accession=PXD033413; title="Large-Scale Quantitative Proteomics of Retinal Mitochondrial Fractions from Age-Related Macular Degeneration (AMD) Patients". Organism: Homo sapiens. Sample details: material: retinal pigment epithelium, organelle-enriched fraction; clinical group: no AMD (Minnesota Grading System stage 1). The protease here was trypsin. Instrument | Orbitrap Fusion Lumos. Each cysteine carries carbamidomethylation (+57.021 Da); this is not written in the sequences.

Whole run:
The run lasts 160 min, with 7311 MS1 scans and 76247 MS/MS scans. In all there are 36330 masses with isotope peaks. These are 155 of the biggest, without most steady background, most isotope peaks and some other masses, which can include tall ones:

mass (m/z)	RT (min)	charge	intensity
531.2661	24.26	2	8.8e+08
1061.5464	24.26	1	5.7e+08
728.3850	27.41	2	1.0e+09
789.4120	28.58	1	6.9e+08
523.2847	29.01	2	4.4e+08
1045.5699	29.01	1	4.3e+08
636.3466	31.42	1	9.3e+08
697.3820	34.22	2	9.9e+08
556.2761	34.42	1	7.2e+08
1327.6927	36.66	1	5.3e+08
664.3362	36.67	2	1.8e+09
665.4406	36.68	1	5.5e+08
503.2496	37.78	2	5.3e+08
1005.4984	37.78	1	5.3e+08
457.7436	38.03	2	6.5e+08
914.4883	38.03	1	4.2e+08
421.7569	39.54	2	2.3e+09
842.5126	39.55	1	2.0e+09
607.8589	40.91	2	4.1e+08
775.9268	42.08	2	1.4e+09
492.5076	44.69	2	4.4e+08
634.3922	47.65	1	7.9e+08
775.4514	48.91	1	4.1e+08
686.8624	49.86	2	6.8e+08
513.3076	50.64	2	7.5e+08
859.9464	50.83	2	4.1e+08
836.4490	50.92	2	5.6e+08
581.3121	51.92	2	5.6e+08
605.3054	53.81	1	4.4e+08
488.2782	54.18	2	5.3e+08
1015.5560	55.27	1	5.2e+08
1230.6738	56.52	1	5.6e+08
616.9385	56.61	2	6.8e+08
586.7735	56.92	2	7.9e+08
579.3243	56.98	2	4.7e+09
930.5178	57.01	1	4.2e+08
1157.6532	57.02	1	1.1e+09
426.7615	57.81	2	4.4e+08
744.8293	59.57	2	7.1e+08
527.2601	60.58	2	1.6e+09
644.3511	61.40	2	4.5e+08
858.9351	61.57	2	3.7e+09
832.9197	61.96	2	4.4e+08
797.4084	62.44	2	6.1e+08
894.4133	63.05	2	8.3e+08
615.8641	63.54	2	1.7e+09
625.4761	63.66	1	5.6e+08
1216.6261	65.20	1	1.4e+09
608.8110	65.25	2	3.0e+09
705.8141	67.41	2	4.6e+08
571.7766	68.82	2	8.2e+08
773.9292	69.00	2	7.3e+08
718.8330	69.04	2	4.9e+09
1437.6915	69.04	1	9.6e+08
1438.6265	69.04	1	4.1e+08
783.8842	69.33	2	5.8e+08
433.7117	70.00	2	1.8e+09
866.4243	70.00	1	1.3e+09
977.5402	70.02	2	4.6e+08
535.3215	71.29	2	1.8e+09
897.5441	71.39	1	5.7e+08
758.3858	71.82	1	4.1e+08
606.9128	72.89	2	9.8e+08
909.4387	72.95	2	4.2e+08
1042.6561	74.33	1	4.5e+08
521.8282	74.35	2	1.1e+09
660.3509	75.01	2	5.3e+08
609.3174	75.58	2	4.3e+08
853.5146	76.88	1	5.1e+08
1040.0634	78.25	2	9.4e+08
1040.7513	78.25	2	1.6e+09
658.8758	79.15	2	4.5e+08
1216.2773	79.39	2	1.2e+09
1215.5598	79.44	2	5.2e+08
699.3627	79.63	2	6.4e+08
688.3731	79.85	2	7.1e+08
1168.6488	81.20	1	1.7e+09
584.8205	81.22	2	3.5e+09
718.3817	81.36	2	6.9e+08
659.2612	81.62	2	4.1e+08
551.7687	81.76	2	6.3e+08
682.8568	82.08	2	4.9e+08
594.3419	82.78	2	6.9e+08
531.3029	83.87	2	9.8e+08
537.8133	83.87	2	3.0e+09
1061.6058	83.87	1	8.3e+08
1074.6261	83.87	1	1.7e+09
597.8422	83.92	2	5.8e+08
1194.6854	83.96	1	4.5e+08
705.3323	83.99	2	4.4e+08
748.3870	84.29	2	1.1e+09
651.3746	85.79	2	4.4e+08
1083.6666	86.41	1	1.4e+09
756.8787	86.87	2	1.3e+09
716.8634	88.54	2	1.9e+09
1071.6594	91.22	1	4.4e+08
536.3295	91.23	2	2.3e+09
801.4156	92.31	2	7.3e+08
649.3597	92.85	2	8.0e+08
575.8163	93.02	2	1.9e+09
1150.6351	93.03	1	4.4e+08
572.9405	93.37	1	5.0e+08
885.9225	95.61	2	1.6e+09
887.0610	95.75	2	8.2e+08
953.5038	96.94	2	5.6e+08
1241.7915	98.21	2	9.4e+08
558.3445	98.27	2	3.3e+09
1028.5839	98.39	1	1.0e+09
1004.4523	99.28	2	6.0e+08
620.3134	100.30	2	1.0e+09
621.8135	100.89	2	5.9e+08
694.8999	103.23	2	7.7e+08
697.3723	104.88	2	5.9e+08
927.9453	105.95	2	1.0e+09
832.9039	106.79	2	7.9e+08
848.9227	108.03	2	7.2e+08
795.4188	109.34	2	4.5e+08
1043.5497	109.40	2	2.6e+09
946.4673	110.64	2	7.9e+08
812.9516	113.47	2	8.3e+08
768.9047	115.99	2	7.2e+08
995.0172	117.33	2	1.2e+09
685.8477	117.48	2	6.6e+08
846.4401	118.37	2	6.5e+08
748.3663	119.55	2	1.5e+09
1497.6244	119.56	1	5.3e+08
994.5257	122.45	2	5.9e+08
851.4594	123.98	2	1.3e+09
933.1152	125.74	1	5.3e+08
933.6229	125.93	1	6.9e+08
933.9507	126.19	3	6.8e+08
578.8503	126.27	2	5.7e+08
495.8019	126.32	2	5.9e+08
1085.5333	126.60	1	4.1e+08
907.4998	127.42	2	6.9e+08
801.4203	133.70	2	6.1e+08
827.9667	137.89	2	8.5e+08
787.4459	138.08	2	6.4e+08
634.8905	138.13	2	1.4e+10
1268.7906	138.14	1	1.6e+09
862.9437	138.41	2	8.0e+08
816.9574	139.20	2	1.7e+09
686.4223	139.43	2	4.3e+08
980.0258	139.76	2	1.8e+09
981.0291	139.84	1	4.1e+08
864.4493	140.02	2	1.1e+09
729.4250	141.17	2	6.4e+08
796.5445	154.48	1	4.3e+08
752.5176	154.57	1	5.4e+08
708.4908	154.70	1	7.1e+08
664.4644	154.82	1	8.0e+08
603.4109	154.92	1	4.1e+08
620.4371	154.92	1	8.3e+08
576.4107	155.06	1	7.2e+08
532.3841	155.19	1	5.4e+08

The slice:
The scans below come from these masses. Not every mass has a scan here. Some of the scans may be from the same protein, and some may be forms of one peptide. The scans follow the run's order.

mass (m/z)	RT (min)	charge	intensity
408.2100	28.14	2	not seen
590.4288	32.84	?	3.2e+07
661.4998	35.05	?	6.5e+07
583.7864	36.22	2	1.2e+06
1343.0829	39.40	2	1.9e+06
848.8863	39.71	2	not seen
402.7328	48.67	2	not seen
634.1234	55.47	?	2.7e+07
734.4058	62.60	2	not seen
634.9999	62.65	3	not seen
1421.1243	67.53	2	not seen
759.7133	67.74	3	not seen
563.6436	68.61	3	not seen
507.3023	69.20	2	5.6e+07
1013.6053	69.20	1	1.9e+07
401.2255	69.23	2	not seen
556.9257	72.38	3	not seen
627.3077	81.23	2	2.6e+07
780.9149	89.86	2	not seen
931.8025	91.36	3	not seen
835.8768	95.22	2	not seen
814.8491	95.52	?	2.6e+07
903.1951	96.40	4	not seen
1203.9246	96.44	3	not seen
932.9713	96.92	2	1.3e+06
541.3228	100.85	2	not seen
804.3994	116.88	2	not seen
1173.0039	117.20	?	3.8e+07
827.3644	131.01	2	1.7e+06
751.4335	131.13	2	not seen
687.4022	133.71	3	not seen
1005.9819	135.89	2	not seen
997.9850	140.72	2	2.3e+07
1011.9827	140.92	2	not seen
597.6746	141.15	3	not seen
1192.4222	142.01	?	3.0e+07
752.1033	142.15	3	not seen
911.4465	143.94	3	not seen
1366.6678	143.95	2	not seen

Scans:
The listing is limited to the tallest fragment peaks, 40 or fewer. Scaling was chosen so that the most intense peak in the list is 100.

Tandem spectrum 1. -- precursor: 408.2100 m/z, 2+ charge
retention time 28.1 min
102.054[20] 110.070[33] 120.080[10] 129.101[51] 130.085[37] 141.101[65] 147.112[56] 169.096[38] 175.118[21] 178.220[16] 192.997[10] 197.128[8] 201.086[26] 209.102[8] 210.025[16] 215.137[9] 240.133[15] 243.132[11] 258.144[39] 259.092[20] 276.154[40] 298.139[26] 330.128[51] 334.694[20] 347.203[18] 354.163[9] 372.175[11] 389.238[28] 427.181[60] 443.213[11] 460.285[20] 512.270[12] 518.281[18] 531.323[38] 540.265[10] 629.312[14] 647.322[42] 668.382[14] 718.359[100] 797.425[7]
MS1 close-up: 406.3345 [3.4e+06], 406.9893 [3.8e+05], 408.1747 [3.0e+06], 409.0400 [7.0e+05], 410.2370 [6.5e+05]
Fragment matches:
102.054: imm. E
129.101: y1-H2O
130.085: y1-NH3
141.101: a2
147.112: y1
169.096: b2
201.086: int. AE
215.137: int. EI-CO
243.132: int. EI
258.144: y2-H2O
259.092: int. EE
276.154: y2
298.139: b3
330.128: int. AEE
354.163: int. EEI-H2O
372.175: int. EEI
389.238: y3
427.181: b4
443.213: int. AEEI
512.270: a5
518.281: y4
540.265: b5
629.312: y5-H2O
647.322: y5
718.359: y6
Best hit: PAEEIEK
Certainty: near certain, 99%

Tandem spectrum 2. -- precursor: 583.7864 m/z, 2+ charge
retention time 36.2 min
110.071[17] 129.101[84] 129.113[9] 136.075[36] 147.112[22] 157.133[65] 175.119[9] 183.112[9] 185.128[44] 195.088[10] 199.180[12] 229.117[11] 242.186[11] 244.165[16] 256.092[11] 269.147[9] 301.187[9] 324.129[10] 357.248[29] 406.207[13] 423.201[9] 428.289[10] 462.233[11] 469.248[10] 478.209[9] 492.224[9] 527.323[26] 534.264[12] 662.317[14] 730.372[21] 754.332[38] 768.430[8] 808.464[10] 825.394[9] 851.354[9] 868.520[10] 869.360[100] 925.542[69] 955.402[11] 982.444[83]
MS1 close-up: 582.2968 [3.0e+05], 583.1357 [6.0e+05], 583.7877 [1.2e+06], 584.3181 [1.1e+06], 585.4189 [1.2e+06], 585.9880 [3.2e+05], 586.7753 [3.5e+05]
Fragment matches:
129.101: y1-H2O
136.075: imm. Y
147.112: y1
157.133: a2
185.128: b2
229.117: int. ID
462.233: y4
754.332: y6
851.354: y7-H2O
869.360: y7
982.444: y8
Best hit: ALIDYENSNK
Certainty: near certain, 99%

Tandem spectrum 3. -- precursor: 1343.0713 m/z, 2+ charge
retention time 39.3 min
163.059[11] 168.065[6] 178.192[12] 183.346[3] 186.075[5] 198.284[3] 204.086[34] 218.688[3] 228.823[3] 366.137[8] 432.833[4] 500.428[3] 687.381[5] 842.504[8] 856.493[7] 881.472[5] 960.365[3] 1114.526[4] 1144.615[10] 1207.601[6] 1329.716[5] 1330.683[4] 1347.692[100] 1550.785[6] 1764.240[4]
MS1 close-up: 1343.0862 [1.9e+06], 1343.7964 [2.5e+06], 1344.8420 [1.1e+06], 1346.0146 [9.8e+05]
Fragment matches: nothing assigned
Best hit: unknown

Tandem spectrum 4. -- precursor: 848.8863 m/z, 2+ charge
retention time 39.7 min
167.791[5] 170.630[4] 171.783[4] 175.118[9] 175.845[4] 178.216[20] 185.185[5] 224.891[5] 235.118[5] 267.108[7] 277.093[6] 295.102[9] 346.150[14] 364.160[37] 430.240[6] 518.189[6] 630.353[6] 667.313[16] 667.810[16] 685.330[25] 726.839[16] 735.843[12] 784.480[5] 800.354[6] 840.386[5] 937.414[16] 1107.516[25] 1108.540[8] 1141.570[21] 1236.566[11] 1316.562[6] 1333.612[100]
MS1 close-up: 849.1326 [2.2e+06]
Fragment matches:
175.118: y1
235.118: int. HP
267.108: int. EH
346.150: b3-H2O
364.160: b3
667.313: y11++
667.810: y11++ isotope
685.330: y5
726.839: y12-H2O++
735.843: y12++
800.354: y6
840.386: precursor-NH3++
937.414: y7
1107.516: y9
1236.566: y10
1333.612: y11
Best hit: PEHPEGIHDSFFER
Certainty: near certain, 99%

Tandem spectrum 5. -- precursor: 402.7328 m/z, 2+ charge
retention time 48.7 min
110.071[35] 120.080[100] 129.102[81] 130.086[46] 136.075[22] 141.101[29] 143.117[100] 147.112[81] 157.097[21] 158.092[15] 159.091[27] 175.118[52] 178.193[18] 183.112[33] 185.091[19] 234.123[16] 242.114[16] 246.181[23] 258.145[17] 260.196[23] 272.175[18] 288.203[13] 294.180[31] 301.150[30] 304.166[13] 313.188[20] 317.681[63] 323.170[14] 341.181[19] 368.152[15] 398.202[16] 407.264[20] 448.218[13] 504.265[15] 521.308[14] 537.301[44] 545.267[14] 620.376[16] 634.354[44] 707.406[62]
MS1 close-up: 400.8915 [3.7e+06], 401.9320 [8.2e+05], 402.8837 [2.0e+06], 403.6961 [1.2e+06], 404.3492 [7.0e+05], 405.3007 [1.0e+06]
Fragment matches:
120.080: imm. F
129.102: y1-H2O
130.086: y1-NH3
147.112: y1
157.097: a2
185.091: b2
260.196: y2
301.150: int. SVN
398.202: b4
407.264: y3
448.218: int. SVNF
521.308: y4
545.267: b5
620.376: y5
707.406: y6
Best hit: PSVNFLK
Certainty: near certain, 99%

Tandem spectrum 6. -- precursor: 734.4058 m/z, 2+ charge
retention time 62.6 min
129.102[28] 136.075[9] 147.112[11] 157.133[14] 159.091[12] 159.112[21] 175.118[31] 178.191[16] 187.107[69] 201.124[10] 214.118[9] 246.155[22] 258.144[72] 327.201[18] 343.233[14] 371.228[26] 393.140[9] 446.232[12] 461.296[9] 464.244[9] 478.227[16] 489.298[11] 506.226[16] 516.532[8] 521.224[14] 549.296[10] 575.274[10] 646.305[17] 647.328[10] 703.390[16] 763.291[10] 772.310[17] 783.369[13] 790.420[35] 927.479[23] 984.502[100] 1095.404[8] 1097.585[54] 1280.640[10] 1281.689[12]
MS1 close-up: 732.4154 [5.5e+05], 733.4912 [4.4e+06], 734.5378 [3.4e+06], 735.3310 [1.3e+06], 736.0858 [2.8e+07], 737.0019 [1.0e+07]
Fragment matches:
159.112: a2
175.118: y1
187.107: b2
246.155: y2
258.144: b3
327.201: int. GGLV
343.233: a4
371.228: b4
464.244: y9++
549.296: y11++
703.390: y7
790.420: y8
927.479: y9
984.502: y10
1097.585: y11
Best hit: SVAIIGHSMGGLVAR
Certainty: near certain, 99%

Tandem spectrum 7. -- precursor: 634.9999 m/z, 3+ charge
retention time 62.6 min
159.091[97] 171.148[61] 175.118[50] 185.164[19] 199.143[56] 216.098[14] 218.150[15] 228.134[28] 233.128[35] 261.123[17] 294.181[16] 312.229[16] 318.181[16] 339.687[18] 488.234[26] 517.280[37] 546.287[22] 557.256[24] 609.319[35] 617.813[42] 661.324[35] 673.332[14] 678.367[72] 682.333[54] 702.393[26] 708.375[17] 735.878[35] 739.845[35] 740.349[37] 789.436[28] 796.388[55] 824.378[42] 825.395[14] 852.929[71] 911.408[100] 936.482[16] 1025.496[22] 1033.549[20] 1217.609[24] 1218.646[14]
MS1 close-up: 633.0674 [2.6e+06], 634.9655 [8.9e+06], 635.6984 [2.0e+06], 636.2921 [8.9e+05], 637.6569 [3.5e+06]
Fragment matches:
171.148: a2
175.118: y1
199.143: b2
233.128: int. PY-CO
261.123: int. PY
312.229: b3
339.687: y5++
557.256: int. PTSGVD
617.813: y11++
673.332: y12-H2O++
678.367: y5
682.333: y12++
739.845: y13++
740.349: y13++ isotope
796.388: y14++
852.929: y15++
Best hit: VVILDEPTSGVDPYSRR
Certainty: very likely, 90%

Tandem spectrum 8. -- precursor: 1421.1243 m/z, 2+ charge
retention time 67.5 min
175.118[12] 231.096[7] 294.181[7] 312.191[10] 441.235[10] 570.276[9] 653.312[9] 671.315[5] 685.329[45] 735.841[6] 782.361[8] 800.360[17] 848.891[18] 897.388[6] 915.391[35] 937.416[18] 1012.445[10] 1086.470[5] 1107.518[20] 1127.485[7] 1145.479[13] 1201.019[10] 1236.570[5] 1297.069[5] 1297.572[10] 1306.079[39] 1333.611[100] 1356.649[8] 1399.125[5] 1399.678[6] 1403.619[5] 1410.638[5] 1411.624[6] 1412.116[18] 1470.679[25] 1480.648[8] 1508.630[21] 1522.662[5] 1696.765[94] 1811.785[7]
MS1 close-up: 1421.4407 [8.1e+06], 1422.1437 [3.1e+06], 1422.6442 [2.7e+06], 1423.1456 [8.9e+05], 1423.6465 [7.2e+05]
Against scan 4, this peptide measures about 1144.48 Da heavier. Shared peaks include scan 4's y1, y5, y7, y9, y10, y11 and y12++. Shifted by that mass: scan 4's b3 to 1508.630 (b13 here).
Fragment matches:
175.118: y1
231.096: b2
294.181: int. PLT-H2O
312.191: int. PLT
441.235: b4
570.276: int. PLTEE
653.312: b6-H2O
671.315: b6
685.329: y5
735.841: y12++
782.361: b7-H2O
800.360: b7
848.891: y14++
897.388: y15-H2O++
937.416: y7
1012.445: b9-H2O
1107.518: y9
1127.485: b10-H2O
1145.479: b10
1201.019: y20++
1236.570: y10
1297.069: y22-H2O++
1297.572: y22-NH3++
1306.079: y22++
1333.611: y11
1412.116: precursor-H2O++
1470.679: y12
1480.648: a13
1508.630: b13
1696.765: y14
1811.785: y15
Best hit: TEPLTEETEDPEHPEGIHDSFFER
Certainty: near certain, 99%

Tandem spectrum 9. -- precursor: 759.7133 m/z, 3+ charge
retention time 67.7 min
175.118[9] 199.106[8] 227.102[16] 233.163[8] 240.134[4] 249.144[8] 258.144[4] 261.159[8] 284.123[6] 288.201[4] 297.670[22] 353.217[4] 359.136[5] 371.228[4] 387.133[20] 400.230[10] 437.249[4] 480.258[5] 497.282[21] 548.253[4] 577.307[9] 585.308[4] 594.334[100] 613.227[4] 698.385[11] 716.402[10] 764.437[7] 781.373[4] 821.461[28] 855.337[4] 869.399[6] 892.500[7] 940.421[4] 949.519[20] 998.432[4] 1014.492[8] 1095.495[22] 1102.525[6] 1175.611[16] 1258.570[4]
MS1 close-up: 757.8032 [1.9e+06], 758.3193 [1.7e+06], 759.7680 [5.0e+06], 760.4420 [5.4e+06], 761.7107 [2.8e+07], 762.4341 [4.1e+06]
Fragment matches:
175.118: y1
199.106: int. PE-CO
227.102: int. PE
240.134: b2-H2O
249.144: y4++
258.144: b2
284.123: int. PEG
297.670: y5++
353.217: b3-H2O
371.228: b3
387.133: int. PEC
400.230: y3
480.258: y4-NH3
497.282: y4
577.307: y5-NH3
585.308: b5-H2O
594.334: y5
613.227: int. PECPE
698.385: b6-H2O
716.402: b6
764.437: y7
781.373: y15++
821.461: y8
892.500: y9
949.519: y10
1102.525: b9
1175.611: y12
Best hit: EKLTMLPECPEGAGGLPPPQR
Certainty: near certain, 99%

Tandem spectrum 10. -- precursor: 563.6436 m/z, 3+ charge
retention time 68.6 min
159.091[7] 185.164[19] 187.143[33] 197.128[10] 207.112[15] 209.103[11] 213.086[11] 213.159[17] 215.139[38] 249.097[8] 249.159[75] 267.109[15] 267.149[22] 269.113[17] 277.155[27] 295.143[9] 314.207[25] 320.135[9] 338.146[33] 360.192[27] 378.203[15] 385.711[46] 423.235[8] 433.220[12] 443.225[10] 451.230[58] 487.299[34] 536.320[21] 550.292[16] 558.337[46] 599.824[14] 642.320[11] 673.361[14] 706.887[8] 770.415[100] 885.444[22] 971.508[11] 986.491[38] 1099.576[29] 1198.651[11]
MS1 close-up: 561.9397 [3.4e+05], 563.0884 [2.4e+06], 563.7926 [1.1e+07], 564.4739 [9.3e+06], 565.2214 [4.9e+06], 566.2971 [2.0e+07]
Fragment matches:
185.164: int. LV-CO
187.143: int. TL-CO
197.128: int. TL-H2O
213.086: int. DP
213.159: int. LV
215.139: int. TL
249.159: a2
277.155: b2
314.207: int. TLV
360.192: b3-H2O
378.203: b3
385.711: y7++
443.225: y8++
487.299: y4
550.292: y10++
558.337: y5
599.824: y11++
673.361: y6
706.887: y13++
770.415: y7
885.444: y8
986.491: y9
1099.576: y10
1198.651: y11
Best hit: LYTLVLTDPDAPSRK
Certainty: near certain, 99%

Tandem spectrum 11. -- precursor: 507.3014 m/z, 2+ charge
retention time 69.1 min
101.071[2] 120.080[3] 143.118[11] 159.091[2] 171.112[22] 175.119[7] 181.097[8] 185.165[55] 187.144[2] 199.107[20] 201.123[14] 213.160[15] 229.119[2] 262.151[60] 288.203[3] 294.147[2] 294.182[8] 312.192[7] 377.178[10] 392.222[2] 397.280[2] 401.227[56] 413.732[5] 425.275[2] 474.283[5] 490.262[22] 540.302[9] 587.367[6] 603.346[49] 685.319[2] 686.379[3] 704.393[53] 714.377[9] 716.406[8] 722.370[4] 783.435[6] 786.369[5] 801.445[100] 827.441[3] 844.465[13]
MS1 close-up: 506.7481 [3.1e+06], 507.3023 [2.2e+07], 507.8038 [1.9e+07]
Fragment matches:
171.112: int. PT-CO
175.119: y1
181.097: int. PT-H2O
185.165: a2
199.107: int. PT
201.123: int. LD-CO
213.160: b2
229.119: int. LD
262.151: y2
294.182: int. LPT-H2O
312.192: int. LPT
377.178: y3
392.222: y7-H2O++
401.227: y7++
425.275: int. LPTL
490.262: y4
540.302: int. PTLLD
603.346: y5
686.379: y6-H2O
704.393: y6
783.435: y7-H2O
801.445: y7
Best hit: VLPTLLDSR
Certainty: near certain, 99%

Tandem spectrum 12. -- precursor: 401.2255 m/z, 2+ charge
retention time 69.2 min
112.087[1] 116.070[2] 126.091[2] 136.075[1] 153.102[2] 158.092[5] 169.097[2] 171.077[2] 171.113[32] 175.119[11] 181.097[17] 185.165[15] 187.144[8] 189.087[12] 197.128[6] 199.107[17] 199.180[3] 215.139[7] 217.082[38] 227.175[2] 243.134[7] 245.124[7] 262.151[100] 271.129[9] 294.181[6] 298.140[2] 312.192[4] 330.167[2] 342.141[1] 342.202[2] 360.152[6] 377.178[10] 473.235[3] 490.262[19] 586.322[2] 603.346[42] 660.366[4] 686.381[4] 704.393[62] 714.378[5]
Relative to scan 11, the neutral mass is about 212.15 Da lighter. Recurring here: scan 11's y1, y2, y3, y4, y5 and y6.
Fragment matches:
112.087: imm. R-NH3
158.092: y1-NH3
171.113: a2
175.119: y1
181.097: b2-H2O
187.144: int. TL-CO
197.128: int. TL-H2O
199.107: b2
199.180: int. LL-CO
215.139: int. TL
227.175: int. LL
245.124: y2-NH3
262.151: y2
294.181: b3-H2O
312.192: b3
342.202: int. LLD
360.152: y3-NH3
377.178: y3
473.235: y4-NH3
490.262: y4
586.322: y5-NH3
603.346: y5
686.381: y6-H2O
704.393: y6
Best hit: PTLLDSR
Certainty: near certain, 99%

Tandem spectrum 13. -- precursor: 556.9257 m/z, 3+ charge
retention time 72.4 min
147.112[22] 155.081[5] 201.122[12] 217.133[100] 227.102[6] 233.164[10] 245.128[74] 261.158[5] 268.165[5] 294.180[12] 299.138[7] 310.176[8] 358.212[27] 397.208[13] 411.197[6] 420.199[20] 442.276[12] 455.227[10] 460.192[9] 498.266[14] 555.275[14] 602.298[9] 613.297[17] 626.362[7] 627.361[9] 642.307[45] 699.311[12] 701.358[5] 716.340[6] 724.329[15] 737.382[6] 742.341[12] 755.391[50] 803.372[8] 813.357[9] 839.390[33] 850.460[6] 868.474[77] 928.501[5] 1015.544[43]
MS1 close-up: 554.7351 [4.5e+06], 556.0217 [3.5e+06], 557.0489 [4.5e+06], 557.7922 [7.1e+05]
Fragment matches:
147.112: y1
294.180: y2
411.197: y7-H2O++
420.199: y7++
455.227: b3
498.266: y4
602.298: b4
613.297: y5
699.311: b5-NH3
716.340: b5
724.329: y6-H2O
742.341: y6
813.357: b6-NH3
839.390: y7
Best hit: KYYFNNPEDGFFK
Certainty: near certain, 99%

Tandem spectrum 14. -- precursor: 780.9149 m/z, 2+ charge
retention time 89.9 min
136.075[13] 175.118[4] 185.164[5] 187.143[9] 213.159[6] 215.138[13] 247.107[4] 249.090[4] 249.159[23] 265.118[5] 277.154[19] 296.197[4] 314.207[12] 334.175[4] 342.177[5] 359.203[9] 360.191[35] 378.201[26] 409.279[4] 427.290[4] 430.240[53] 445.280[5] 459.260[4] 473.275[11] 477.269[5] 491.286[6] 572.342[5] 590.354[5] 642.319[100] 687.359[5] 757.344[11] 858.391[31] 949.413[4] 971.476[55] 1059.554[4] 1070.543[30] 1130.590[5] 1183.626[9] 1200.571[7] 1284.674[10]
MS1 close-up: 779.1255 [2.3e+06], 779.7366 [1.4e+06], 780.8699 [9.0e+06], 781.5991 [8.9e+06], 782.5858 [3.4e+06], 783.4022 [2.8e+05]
Relative to scan 10, the neutral mass is about 128.09 Da lighter. The peaks in common include scan 10's b2 and b3. Moved by the same mass: scan 10's y4 to 359.203 (y3 here), y5 to 430.240 (y4 here), y7 to 642.319 (y6 here), y8 to 757.344 (y7 here), y9 to 858.391 (y8 here).
Fragment matches:
136.075: imm. Y
175.118: y1
185.164: int. LV-CO
187.143: int. TL-CO
213.159: int. LV
215.138: int. TL
247.107: int. YT-H2O
249.159: a2
265.118: int. YT
277.154: b2
296.197: int. TLV-H2O
314.207: int. TLV
342.177: y3-NH3
359.203: y3
360.191: b3-H2O
378.201: b3
427.290: int. TLVL
430.240: y4
473.275: b4-H2O
477.269: int. YTLV
491.286: b4
572.342: b5-H2O
590.354: b5
642.319: y6
757.344: y7
858.391: y8
971.476: y9
1070.543: y10
1183.626: y11
1284.674: y12
Best hit: LYTLVLTDPDAPSR
Certainty: near certain, 99%

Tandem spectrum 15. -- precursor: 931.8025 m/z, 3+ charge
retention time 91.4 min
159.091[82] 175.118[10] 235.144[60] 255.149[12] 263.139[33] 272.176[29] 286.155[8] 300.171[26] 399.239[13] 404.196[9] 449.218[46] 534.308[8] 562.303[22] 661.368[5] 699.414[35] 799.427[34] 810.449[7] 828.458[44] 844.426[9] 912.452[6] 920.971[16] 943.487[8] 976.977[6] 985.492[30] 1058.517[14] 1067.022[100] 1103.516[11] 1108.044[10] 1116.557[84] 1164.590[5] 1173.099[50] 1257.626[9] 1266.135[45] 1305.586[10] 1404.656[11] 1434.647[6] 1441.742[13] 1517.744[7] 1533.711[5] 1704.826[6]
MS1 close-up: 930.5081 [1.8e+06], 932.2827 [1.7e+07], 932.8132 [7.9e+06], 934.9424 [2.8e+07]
Fragment matches:
159.091: imm. W
175.118: y1
235.144: a2
263.139: b2
272.176: int. WL-CO
286.155: int. VW
300.171: int. WL
399.239: int. VWL
449.218: b3
534.308: a4
562.303: b4
661.368: b5
699.414: y6
799.427: y13++
810.449: y7-H2O
828.458: y7
844.426: y20+++
912.452: y15-NH3++
920.971: y15++
943.487: y8
976.977: y16-NH3++
985.492: y16++
1058.517: y17-NH3++
1067.022: y17++
1103.516: y9
1108.044: y18-NH3++
1116.557: y18++
1164.590: y19-NH3++
1173.099: y19++
1257.626: y20-NH3++
1266.135: y20++
1441.742: y12
Best hit: YVWLVYEQDRPLKCDEPILSNR
Certainty: near certain, 99%

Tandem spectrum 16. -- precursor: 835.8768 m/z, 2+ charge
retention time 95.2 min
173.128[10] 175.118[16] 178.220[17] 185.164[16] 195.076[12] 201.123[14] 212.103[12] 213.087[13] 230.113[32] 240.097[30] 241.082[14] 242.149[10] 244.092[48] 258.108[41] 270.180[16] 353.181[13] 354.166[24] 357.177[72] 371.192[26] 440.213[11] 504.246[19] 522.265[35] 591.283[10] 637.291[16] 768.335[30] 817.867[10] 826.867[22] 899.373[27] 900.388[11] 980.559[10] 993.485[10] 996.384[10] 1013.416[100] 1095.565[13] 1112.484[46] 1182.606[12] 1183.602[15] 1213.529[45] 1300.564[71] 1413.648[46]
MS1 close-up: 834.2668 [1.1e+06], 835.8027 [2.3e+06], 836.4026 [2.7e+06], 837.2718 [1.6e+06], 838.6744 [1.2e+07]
Fragment matches:
173.128: int. LS-CO
175.118: y1
201.123: int. LS
230.113: a2
240.097: b2-H2O
241.082: b2-NH3
258.108: b2
353.181: b3-H2O
354.166: b3-NH3
371.192: b3
440.213: b4-H2O
522.265: y4
637.291: y5
768.335: y6
826.867: precursor-H2O++
899.373: y7
996.384: y8-NH3
1013.416: y8
1112.484: y9
1213.529: y10
1300.564: y11
1413.648: y12
Best hit: QELSTVNMMDEFAR
Certainty: near certain, 99%

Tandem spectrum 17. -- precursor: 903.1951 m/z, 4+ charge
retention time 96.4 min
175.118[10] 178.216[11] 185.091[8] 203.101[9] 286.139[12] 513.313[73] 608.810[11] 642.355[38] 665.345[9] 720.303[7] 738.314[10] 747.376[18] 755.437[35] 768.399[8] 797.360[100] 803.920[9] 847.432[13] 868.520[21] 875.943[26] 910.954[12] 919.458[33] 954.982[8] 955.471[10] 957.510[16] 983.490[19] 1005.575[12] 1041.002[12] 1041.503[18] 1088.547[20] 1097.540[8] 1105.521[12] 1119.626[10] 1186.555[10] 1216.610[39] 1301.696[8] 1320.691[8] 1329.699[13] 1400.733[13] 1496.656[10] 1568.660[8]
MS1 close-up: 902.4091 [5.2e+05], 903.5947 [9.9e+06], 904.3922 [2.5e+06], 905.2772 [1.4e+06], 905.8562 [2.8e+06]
Fragment matches:
175.118: y1
185.091: b2-H2O
203.101: b2
286.139: b3-H2O
513.313: y4
608.810: b10++
642.355: y5
665.345: b11++
747.376: b6
755.437: y6
768.399: y13++
803.920: y14++
847.432: y15++
868.520: y7
875.943: y16++
910.954: y17-NH3++
919.458: y17++
954.982: y18++
957.510: b8
983.490: y19++
1005.575: y8
1041.002: y20++
1041.503: y20++ isotope
1088.547: b9
1105.521: y21++
1119.626: y9
1216.610: b10
1301.696: a11
1320.691: y11
1329.699: b11
1400.733: b12
Best hit: TTTWTRPIMQLAEDGASGSATNSNNHLIEPQIR
Certainty: near certain, 99%

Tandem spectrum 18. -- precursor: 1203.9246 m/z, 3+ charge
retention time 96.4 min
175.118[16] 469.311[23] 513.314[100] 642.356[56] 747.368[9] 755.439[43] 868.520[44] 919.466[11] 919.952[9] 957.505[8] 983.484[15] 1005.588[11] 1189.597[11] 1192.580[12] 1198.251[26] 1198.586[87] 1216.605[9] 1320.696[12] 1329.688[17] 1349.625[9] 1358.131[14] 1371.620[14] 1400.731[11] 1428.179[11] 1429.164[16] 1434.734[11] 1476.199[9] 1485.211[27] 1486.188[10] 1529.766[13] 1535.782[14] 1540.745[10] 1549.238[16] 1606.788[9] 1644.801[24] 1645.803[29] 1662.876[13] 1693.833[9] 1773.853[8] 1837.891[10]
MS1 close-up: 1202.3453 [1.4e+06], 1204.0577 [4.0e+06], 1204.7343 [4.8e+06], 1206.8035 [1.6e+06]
Same neutral mass as scan 17, at another charge and at about the same time. Recurring here: scan 17's y4, y5, y6, y7, y8, y11, y17++ and y19++.
Fragment matches:
175.118: y1
513.314: y4
642.356: y5
747.368: b6
755.439: y6
868.520: y7
919.466: y17++
957.505: b8
983.484: y19++
1005.588: y8
1198.251: precursor-NH3+++
1198.586: b10-H2O
1216.605: b10
1320.696: y11
1329.688: b11
1371.620: b26++
1400.731: b12
1428.179: b27++
1434.734: y12
1476.199: b28-NH3++
1529.766: b13
1535.782: y13
1549.238: b29++
1644.801: b14
1645.803: b14 isotope
1693.833: y15
1837.891: y17
Best hit: TTTWTRPIMQLAEDGASGSATNSNNHLIEPQIR
Certainty: near certain, 99%

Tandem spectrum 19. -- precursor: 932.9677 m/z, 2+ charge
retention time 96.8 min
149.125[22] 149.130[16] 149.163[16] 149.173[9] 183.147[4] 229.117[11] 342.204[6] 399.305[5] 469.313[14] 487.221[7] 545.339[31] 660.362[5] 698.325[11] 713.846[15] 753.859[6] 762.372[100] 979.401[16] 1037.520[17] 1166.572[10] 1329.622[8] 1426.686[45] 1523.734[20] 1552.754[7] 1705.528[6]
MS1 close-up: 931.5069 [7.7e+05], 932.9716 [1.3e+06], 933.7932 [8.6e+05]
Fragment matches:
229.117: b2
342.204: b3
487.221: int. PPYE
545.339: y4
660.362: y5
713.846: y11++
753.859: y12-NH3++
762.372: y12++
1037.520: y8
1166.572: y9
1329.622: y10
1426.686: y11
1523.734: y12
Best hit: LDLPPYETFEDLREK
Certainty: near certain, 99%

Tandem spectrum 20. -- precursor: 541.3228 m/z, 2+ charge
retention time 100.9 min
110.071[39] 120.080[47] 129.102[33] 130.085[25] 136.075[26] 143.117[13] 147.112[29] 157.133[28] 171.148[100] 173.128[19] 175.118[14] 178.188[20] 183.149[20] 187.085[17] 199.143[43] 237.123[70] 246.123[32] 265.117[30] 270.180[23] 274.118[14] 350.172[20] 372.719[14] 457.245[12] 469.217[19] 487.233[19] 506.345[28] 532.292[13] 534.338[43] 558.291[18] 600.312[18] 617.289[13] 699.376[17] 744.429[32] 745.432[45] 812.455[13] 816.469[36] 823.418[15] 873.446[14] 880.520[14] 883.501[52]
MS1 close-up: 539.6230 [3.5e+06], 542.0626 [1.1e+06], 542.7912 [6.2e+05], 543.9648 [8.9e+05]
Fragment matches:
110.071: imm. H
120.080: imm. F
171.148: a2
199.143: b2
270.180: b3
350.172: y3
469.217: y4-H2O
487.233: y4
600.312: y5
699.376: y6
812.455: y7
883.501: y8
Best hit: VVAIVLHPFS
Certainty: near certain, 99%

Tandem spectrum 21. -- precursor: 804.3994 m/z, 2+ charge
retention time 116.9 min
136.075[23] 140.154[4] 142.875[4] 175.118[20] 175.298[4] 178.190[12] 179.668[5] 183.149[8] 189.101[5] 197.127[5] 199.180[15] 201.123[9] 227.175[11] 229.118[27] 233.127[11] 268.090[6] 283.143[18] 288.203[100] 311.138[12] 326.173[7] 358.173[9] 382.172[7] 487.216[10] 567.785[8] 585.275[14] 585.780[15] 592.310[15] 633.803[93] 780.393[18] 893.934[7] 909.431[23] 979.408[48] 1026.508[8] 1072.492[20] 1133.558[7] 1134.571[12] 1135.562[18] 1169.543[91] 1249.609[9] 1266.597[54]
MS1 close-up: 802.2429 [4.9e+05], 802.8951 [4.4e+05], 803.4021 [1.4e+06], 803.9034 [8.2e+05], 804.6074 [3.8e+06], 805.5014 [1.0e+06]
Relative to scan 19, the neutral mass is about 257.14 Da lighter. Shared peaks include scan 19's b2. Moved by the same mass: that scan's y4 to 288.203 (y2 here), y8 to 780.393 (y6 here), y9 to 909.431 (y7 here), y10 to 1072.492 (y8 here), y11 to 1169.543 (y9 here).
Fragment matches:
136.075: imm. Y
175.118: y1
201.123: a2
229.118: b2
288.203: y2
326.173: int. DLP
358.173: int. PPY
487.216: int. PPYE
585.275: y9++
585.780: y9++ isotope
633.803: y10++
780.393: y6
909.431: y7
1072.492: y8
1169.543: y9
1266.597: y10
Best hit: LDLPPYETFEDLR
Certainty: near certain, 99%

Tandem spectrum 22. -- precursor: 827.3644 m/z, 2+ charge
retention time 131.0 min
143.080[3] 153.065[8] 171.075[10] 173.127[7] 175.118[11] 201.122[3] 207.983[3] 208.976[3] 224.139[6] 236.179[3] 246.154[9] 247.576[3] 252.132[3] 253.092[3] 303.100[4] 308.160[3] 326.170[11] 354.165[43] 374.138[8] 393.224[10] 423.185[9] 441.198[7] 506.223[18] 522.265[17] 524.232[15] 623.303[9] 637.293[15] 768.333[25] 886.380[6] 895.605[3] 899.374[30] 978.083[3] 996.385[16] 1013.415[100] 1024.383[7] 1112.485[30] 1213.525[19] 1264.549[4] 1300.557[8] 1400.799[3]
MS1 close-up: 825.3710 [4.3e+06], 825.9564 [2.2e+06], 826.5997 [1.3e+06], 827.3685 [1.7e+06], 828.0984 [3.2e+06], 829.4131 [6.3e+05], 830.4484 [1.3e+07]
Compared with scan 16, this peptide measures about 17.02 Da lighter. Shared peaks include that scan's y4, y5, y6, y7, y8, y9, y10 and y11. Shifted by that mass: scan 16's b3 to 354.165.
Fragment matches:
173.127: int. LS-CO
175.118: y1
201.122: int. LS
246.154: y2
326.170: a3
354.165: b3
393.224: y3
423.185: b4-H2O
441.198: b4
522.265: y4
524.232: b5-H2O
623.303: b6-H2O
637.293: y5
768.333: y6
899.374: y7
996.385: y8-NH3
1013.415: y8
1112.485: y9
1213.525: y10
1300.557: y11
Best hit: [Gln->pyro-Glu]-QELSTVNMMDEFAR
Certainty: near certain, 99%

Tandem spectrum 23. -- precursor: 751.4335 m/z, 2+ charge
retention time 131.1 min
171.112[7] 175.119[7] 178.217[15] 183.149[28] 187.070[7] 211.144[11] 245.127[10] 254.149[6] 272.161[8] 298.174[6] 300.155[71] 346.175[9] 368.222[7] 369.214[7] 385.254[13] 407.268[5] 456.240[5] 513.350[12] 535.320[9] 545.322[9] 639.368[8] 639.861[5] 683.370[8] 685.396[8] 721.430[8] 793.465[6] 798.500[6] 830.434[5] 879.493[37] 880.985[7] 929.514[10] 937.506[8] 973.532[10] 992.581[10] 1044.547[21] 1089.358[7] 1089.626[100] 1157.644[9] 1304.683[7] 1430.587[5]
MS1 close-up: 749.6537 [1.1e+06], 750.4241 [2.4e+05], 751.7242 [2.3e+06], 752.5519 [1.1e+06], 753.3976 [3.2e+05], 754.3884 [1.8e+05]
Fragment matches:
183.149: int. LP-CO
187.070: b2
211.144: int. LP
272.161: a3
298.174: int. PIS
300.155: b3
369.214: int. PISA
407.268: y3
535.320: y4
545.322: y10++
721.430: y6
879.493: y8
992.581: y9
1089.626: y10
Best hit: ADLLPISASVQFIK
Certainty: near certain, 99%
Another precursor seems to contribute: TPFIDMINSVPLR [z=2] - y1 175.119, b3 346.175, y3 385.254, y6 685.396, y9 1044.547

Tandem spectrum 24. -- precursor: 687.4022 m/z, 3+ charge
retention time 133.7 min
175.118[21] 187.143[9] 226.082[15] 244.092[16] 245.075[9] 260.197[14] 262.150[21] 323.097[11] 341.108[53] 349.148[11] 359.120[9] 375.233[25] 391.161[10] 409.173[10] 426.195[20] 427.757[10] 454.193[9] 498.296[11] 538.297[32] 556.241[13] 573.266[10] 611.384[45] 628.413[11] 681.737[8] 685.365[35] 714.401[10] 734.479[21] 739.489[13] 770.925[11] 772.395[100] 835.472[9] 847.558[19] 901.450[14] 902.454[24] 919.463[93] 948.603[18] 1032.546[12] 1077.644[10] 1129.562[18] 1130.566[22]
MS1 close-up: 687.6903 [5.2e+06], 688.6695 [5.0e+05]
Fragment matches:
187.143: y3++
260.197: y2
427.757: b7++
498.296: b4
611.384: b5
681.737: precursor-NH3+++
714.401: b12++
734.479: y6
739.489: b6
770.925: b13++
835.472: b14-H2O++
847.558: y7
948.603: y8
1077.644: y9
Best hit: IRDILKDEETLTLFLIK
Certainty: near certain, 99%

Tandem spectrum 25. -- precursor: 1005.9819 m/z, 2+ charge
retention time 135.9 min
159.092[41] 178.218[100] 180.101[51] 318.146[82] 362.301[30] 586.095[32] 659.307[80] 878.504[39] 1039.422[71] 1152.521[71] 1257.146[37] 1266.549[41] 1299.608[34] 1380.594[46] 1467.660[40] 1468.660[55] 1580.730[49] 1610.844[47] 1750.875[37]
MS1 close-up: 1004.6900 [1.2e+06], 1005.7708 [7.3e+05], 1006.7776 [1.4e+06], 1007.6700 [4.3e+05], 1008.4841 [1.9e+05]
Fragment matches:
318.146: b3
659.307: y7
1039.422: y10
1152.521: y11
1380.594: y13
1467.660: y14
1468.660: y14 isotope
1580.730: y15
1750.875: y17
Best hit: LM[Oxidation]GILSDLLCGYPEGGGSR
Certainty: very likely, 90%

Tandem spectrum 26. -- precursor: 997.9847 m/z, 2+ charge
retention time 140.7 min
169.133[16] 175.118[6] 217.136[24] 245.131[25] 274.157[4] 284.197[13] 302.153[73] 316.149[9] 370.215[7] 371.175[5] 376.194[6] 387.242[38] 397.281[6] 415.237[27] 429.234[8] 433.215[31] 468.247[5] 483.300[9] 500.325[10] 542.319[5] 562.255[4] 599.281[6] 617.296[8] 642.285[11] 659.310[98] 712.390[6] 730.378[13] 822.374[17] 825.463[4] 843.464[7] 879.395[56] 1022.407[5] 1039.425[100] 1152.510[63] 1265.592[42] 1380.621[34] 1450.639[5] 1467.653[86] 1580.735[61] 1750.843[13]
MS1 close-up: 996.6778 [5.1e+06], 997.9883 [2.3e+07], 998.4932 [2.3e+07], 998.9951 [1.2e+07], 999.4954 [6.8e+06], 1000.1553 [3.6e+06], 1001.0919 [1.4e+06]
Relative to scan 25, this peptide measures about 15.99 Da lighter. The peaks in common include that scan's y7, y10, y11, y13, y14, y15 and y17. Shifted by that mass: scan 25's b3 to 302.153.
Fragment matches:
175.118: y1
217.136: a2
245.131: b2
274.157: a3
284.197: int. GIL
302.153: b3
316.149: int. LSD
376.194: y4
387.242: a4
415.237: b4
429.234: int. ILSD
433.215: y5
562.255: y6
642.285: y7-NH3
659.310: y7
730.378: b7
822.374: y8
843.464: b8
879.395: y9
1022.407: y10-NH3
1039.425: y10
1152.510: y11
1265.592: y12
1380.621: y13
1467.653: y14
1580.735: y15
1750.843: y17
Best hit: LMGILSDLLCGYPEGGGSR
Certainty: near certain, 99%

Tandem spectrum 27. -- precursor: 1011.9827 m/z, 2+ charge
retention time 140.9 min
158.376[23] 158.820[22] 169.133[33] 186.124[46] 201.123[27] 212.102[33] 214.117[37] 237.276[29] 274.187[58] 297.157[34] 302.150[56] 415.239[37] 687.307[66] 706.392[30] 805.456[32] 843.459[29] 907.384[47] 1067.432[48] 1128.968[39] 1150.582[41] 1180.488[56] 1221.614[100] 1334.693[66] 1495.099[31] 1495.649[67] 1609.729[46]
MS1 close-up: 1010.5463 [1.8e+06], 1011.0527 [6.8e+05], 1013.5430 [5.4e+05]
Fragment matches:
302.150: b3
415.239: b4
687.307: y7
843.459: b8
907.384: y9
1067.432: y10
1180.488: y11
1495.649: y14
Best hit: LMGILSDLLCGYPEGGGS[Formyl]R
Certainty: long shot, 35%

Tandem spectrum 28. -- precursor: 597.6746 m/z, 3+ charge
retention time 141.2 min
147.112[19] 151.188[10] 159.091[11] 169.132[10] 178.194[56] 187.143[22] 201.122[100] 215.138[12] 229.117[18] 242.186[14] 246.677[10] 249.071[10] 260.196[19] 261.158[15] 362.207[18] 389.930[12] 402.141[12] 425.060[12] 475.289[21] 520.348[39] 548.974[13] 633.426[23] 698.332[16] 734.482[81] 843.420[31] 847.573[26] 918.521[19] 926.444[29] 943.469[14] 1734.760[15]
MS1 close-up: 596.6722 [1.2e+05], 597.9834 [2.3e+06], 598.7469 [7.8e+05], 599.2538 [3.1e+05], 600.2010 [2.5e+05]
Relative to scan 24, the neutral mass is about 269.18 Da lighter. Recurring here: scan 24's y2, y3++, y6 and y7. Moved by the same mass: that scan's b4 to 229.117 (b2 here).
Fragment matches:
147.112: y1
187.143: y3++
201.122: a2
215.138: int. TL
229.117: b2
242.186: y2-H2O
260.196: y2
261.158: int. LF
362.207: int. TLF
475.289: int. LTLF
520.348: y4
633.426: y5
734.482: y6
843.420: b7
847.573: y7
926.444: b8-H2O
Best hit: DILKDEETLTLFLIK
Certainty: near certain, 99%

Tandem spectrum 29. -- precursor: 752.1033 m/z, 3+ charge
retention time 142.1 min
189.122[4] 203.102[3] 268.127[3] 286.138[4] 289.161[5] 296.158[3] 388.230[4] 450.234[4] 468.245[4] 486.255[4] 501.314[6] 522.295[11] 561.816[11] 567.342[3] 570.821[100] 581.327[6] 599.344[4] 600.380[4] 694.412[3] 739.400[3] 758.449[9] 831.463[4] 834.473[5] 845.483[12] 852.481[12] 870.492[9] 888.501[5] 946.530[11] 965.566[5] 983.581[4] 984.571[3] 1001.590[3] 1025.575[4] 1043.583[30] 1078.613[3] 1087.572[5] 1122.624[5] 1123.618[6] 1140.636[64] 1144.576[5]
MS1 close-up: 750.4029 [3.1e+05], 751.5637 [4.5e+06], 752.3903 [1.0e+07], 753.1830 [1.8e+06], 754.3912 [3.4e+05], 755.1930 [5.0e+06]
Fragment matches:
203.102: b2
286.138: b3-H2O
289.161: y3
296.158: int. PPT
388.230: y4
486.255: b5-H2O
501.314: y5
522.295: y11++
561.816: y12-H2O++
570.821: y12++
599.344: b6-H2O
600.380: y6
758.449: y8
845.483: y9
870.492: b9-H2O
888.501: b9
946.530: y10
983.581: b10-H2O
1001.590: b10
1025.575: y11-H2O
1043.583: y11
1122.624: y12-H2O
1123.618: y12-NH3
1140.636: y12
Best hit: TTTLSILTGLLPPTSGTVLVGGR
Certainty: near certain, 99%

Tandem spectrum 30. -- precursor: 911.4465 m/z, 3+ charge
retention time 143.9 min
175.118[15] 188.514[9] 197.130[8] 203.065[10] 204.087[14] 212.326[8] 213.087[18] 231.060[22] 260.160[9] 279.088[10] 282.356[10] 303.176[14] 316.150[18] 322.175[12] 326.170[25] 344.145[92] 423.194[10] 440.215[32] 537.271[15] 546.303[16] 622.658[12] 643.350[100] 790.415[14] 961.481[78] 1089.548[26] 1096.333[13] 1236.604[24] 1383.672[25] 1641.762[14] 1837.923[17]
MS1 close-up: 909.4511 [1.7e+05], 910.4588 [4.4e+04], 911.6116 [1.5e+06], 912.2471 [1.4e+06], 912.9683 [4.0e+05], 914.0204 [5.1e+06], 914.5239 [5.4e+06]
Fragment matches:
175.118: y1
203.065: a2
213.087: int. PD
231.060: b2
303.176: y2
316.150: a3
322.175: y6++
326.170: int. LPD
344.145: b3
440.215: int. PDLN
546.303: y5
643.350: y6
790.415: y7
961.481: y9
1089.548: y10
1236.604: y11
1383.672: y12
Best hit: DDLLPDLNPVEQFFQGNFPGSVQR
Certainty: very likely, 90%

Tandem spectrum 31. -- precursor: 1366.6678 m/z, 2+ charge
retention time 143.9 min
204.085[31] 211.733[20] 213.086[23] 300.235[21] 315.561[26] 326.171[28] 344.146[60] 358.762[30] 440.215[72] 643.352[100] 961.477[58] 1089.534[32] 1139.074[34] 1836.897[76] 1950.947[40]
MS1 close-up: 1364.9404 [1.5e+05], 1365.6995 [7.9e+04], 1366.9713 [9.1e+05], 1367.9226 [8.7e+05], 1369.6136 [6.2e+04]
Same neutral mass as scan 30, in a different charge state and at about the same time. The peaks in common include that scan's b3, y6, y9 and y10.
Fragment matches:
213.086: int. PD
326.171: int. LPD
344.146: b3
440.215: int. PDLN
643.352: y6
961.477: y9
1089.534: y10
1836.897: y16
1950.947: y17
Best hit: DDLLPDLNPVEQFFQGNFPGSVQR
Certainty: very likely, 90%

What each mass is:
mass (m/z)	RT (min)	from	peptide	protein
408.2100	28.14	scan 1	PAEEIEK	ABCA4
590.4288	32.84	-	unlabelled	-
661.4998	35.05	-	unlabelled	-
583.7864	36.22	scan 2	ALIDYENSNK	SNX5
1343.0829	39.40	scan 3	unlabelled	-
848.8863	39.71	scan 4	PEHPEGIHDSFFER	ABCA4
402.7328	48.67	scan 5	PSVNFLK	LMAN2 (or a close relative)
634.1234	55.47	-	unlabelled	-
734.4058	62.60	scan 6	SVAIIGHSMGGLVAR	PGAP1
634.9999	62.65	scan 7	VVILDEPTSGVDPYSRR	ABCA4
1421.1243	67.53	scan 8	TEPLTEETEDPEHPEGIHDSFFER	ABCA4
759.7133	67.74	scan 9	EKLTMLPECPEGAGGLPPPQR	ABCA4
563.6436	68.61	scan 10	LYTLVLTDPDAPSRK	PEBP1
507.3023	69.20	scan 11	VLPTLLDSR	ABCA4
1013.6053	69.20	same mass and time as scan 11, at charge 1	VLPTLLDSR	ABCA4
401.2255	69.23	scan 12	PTLLDSR	ABCA4
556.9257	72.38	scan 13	KYYFNNPEDGFFK	EMC3
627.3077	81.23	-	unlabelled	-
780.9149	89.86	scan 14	LYTLVLTDPDAPSR	PEBP1
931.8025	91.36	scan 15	YVWLVYEQDRPLKCDEPILSNR	PEBP1
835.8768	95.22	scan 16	QELSTVNMMDEFAR	GET1
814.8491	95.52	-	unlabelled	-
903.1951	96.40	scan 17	TTTWTRPIMQLAEDGASGSATNSNNHLIEPQIR	NEDD4L
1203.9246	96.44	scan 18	TTTWTRPIMQLAEDGASGSATNSNNHLIEPQIR	NEDD4L
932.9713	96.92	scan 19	LDLPPYETFEDLREK	NEDD4L
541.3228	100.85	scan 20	VVAIVLHPFS	GET1
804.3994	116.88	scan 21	LDLPPYETFEDLR	NEDD4L
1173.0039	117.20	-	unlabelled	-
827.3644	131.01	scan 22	[Gln->pyro-Glu]-QELSTVNMMDEFAR	GET1
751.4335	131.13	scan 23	ADLLPISASVQFIK	TCTN2
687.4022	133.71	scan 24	IRDILKDEETLTLFLIK	ABCA4
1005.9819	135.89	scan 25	LM[Oxidation]GILSDLLCGYPEGGGSR	ABCA4
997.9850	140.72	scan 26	LMGILSDLLCGYPEGGGSR	ABCA4
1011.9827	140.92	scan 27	LMGILSDLLCGYPEGGGS[Formyl]R (only a guess)	ABCA4, if the peptide is right
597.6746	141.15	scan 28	DILKDEETLTLFLIK	ABCA4
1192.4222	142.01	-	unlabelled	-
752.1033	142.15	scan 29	TTTLSILTGLLPPTSGTVLVGGR	ABCA4
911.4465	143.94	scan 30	DDLLPDLNPVEQFFQGNFPGSVQR	ABCA4
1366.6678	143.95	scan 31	DDLLPDLNPVEQFFQGNFPGSVQR	ABCA4

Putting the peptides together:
- Scans 1, 4, 7, 8, 9, 11, 12, 24, 25, 26, 28, 29, 30 and 31: 12 peptides of Retinal-specific phospholipid-transporting ATPase ABCA4 (ABCA4, P78363). These scans cover residues 153-169, 256-264, 315-333, 897-920, 970-992, 1082-1098, 1494-1514, 2043-2049 and 2176-2199 of its 2273 residues. Scan 27 may belong here too.
- Scans 10, 14 and 15: 3 peptides of Phosphatidylethanolamine-binding protein 1 (PEBP1, P30086). These scans cover residues 63-77 and 120-141 of its 187 residues.
- Scans 16, 20 and 22: 2 peptides of Guided entry of tail-anchored proteins factor 1 (GET1, O00258). These scans cover residues 58-71 and 165-174 of its 174 residues.
- Scans 17, 18, 19 and 21: 3 peptides of E3 ubiquitin-protein ligase NEDD4-like (NEDD4L, Q96PU5). These scans cover residues 410-442 and 946-960 of its 975 residues.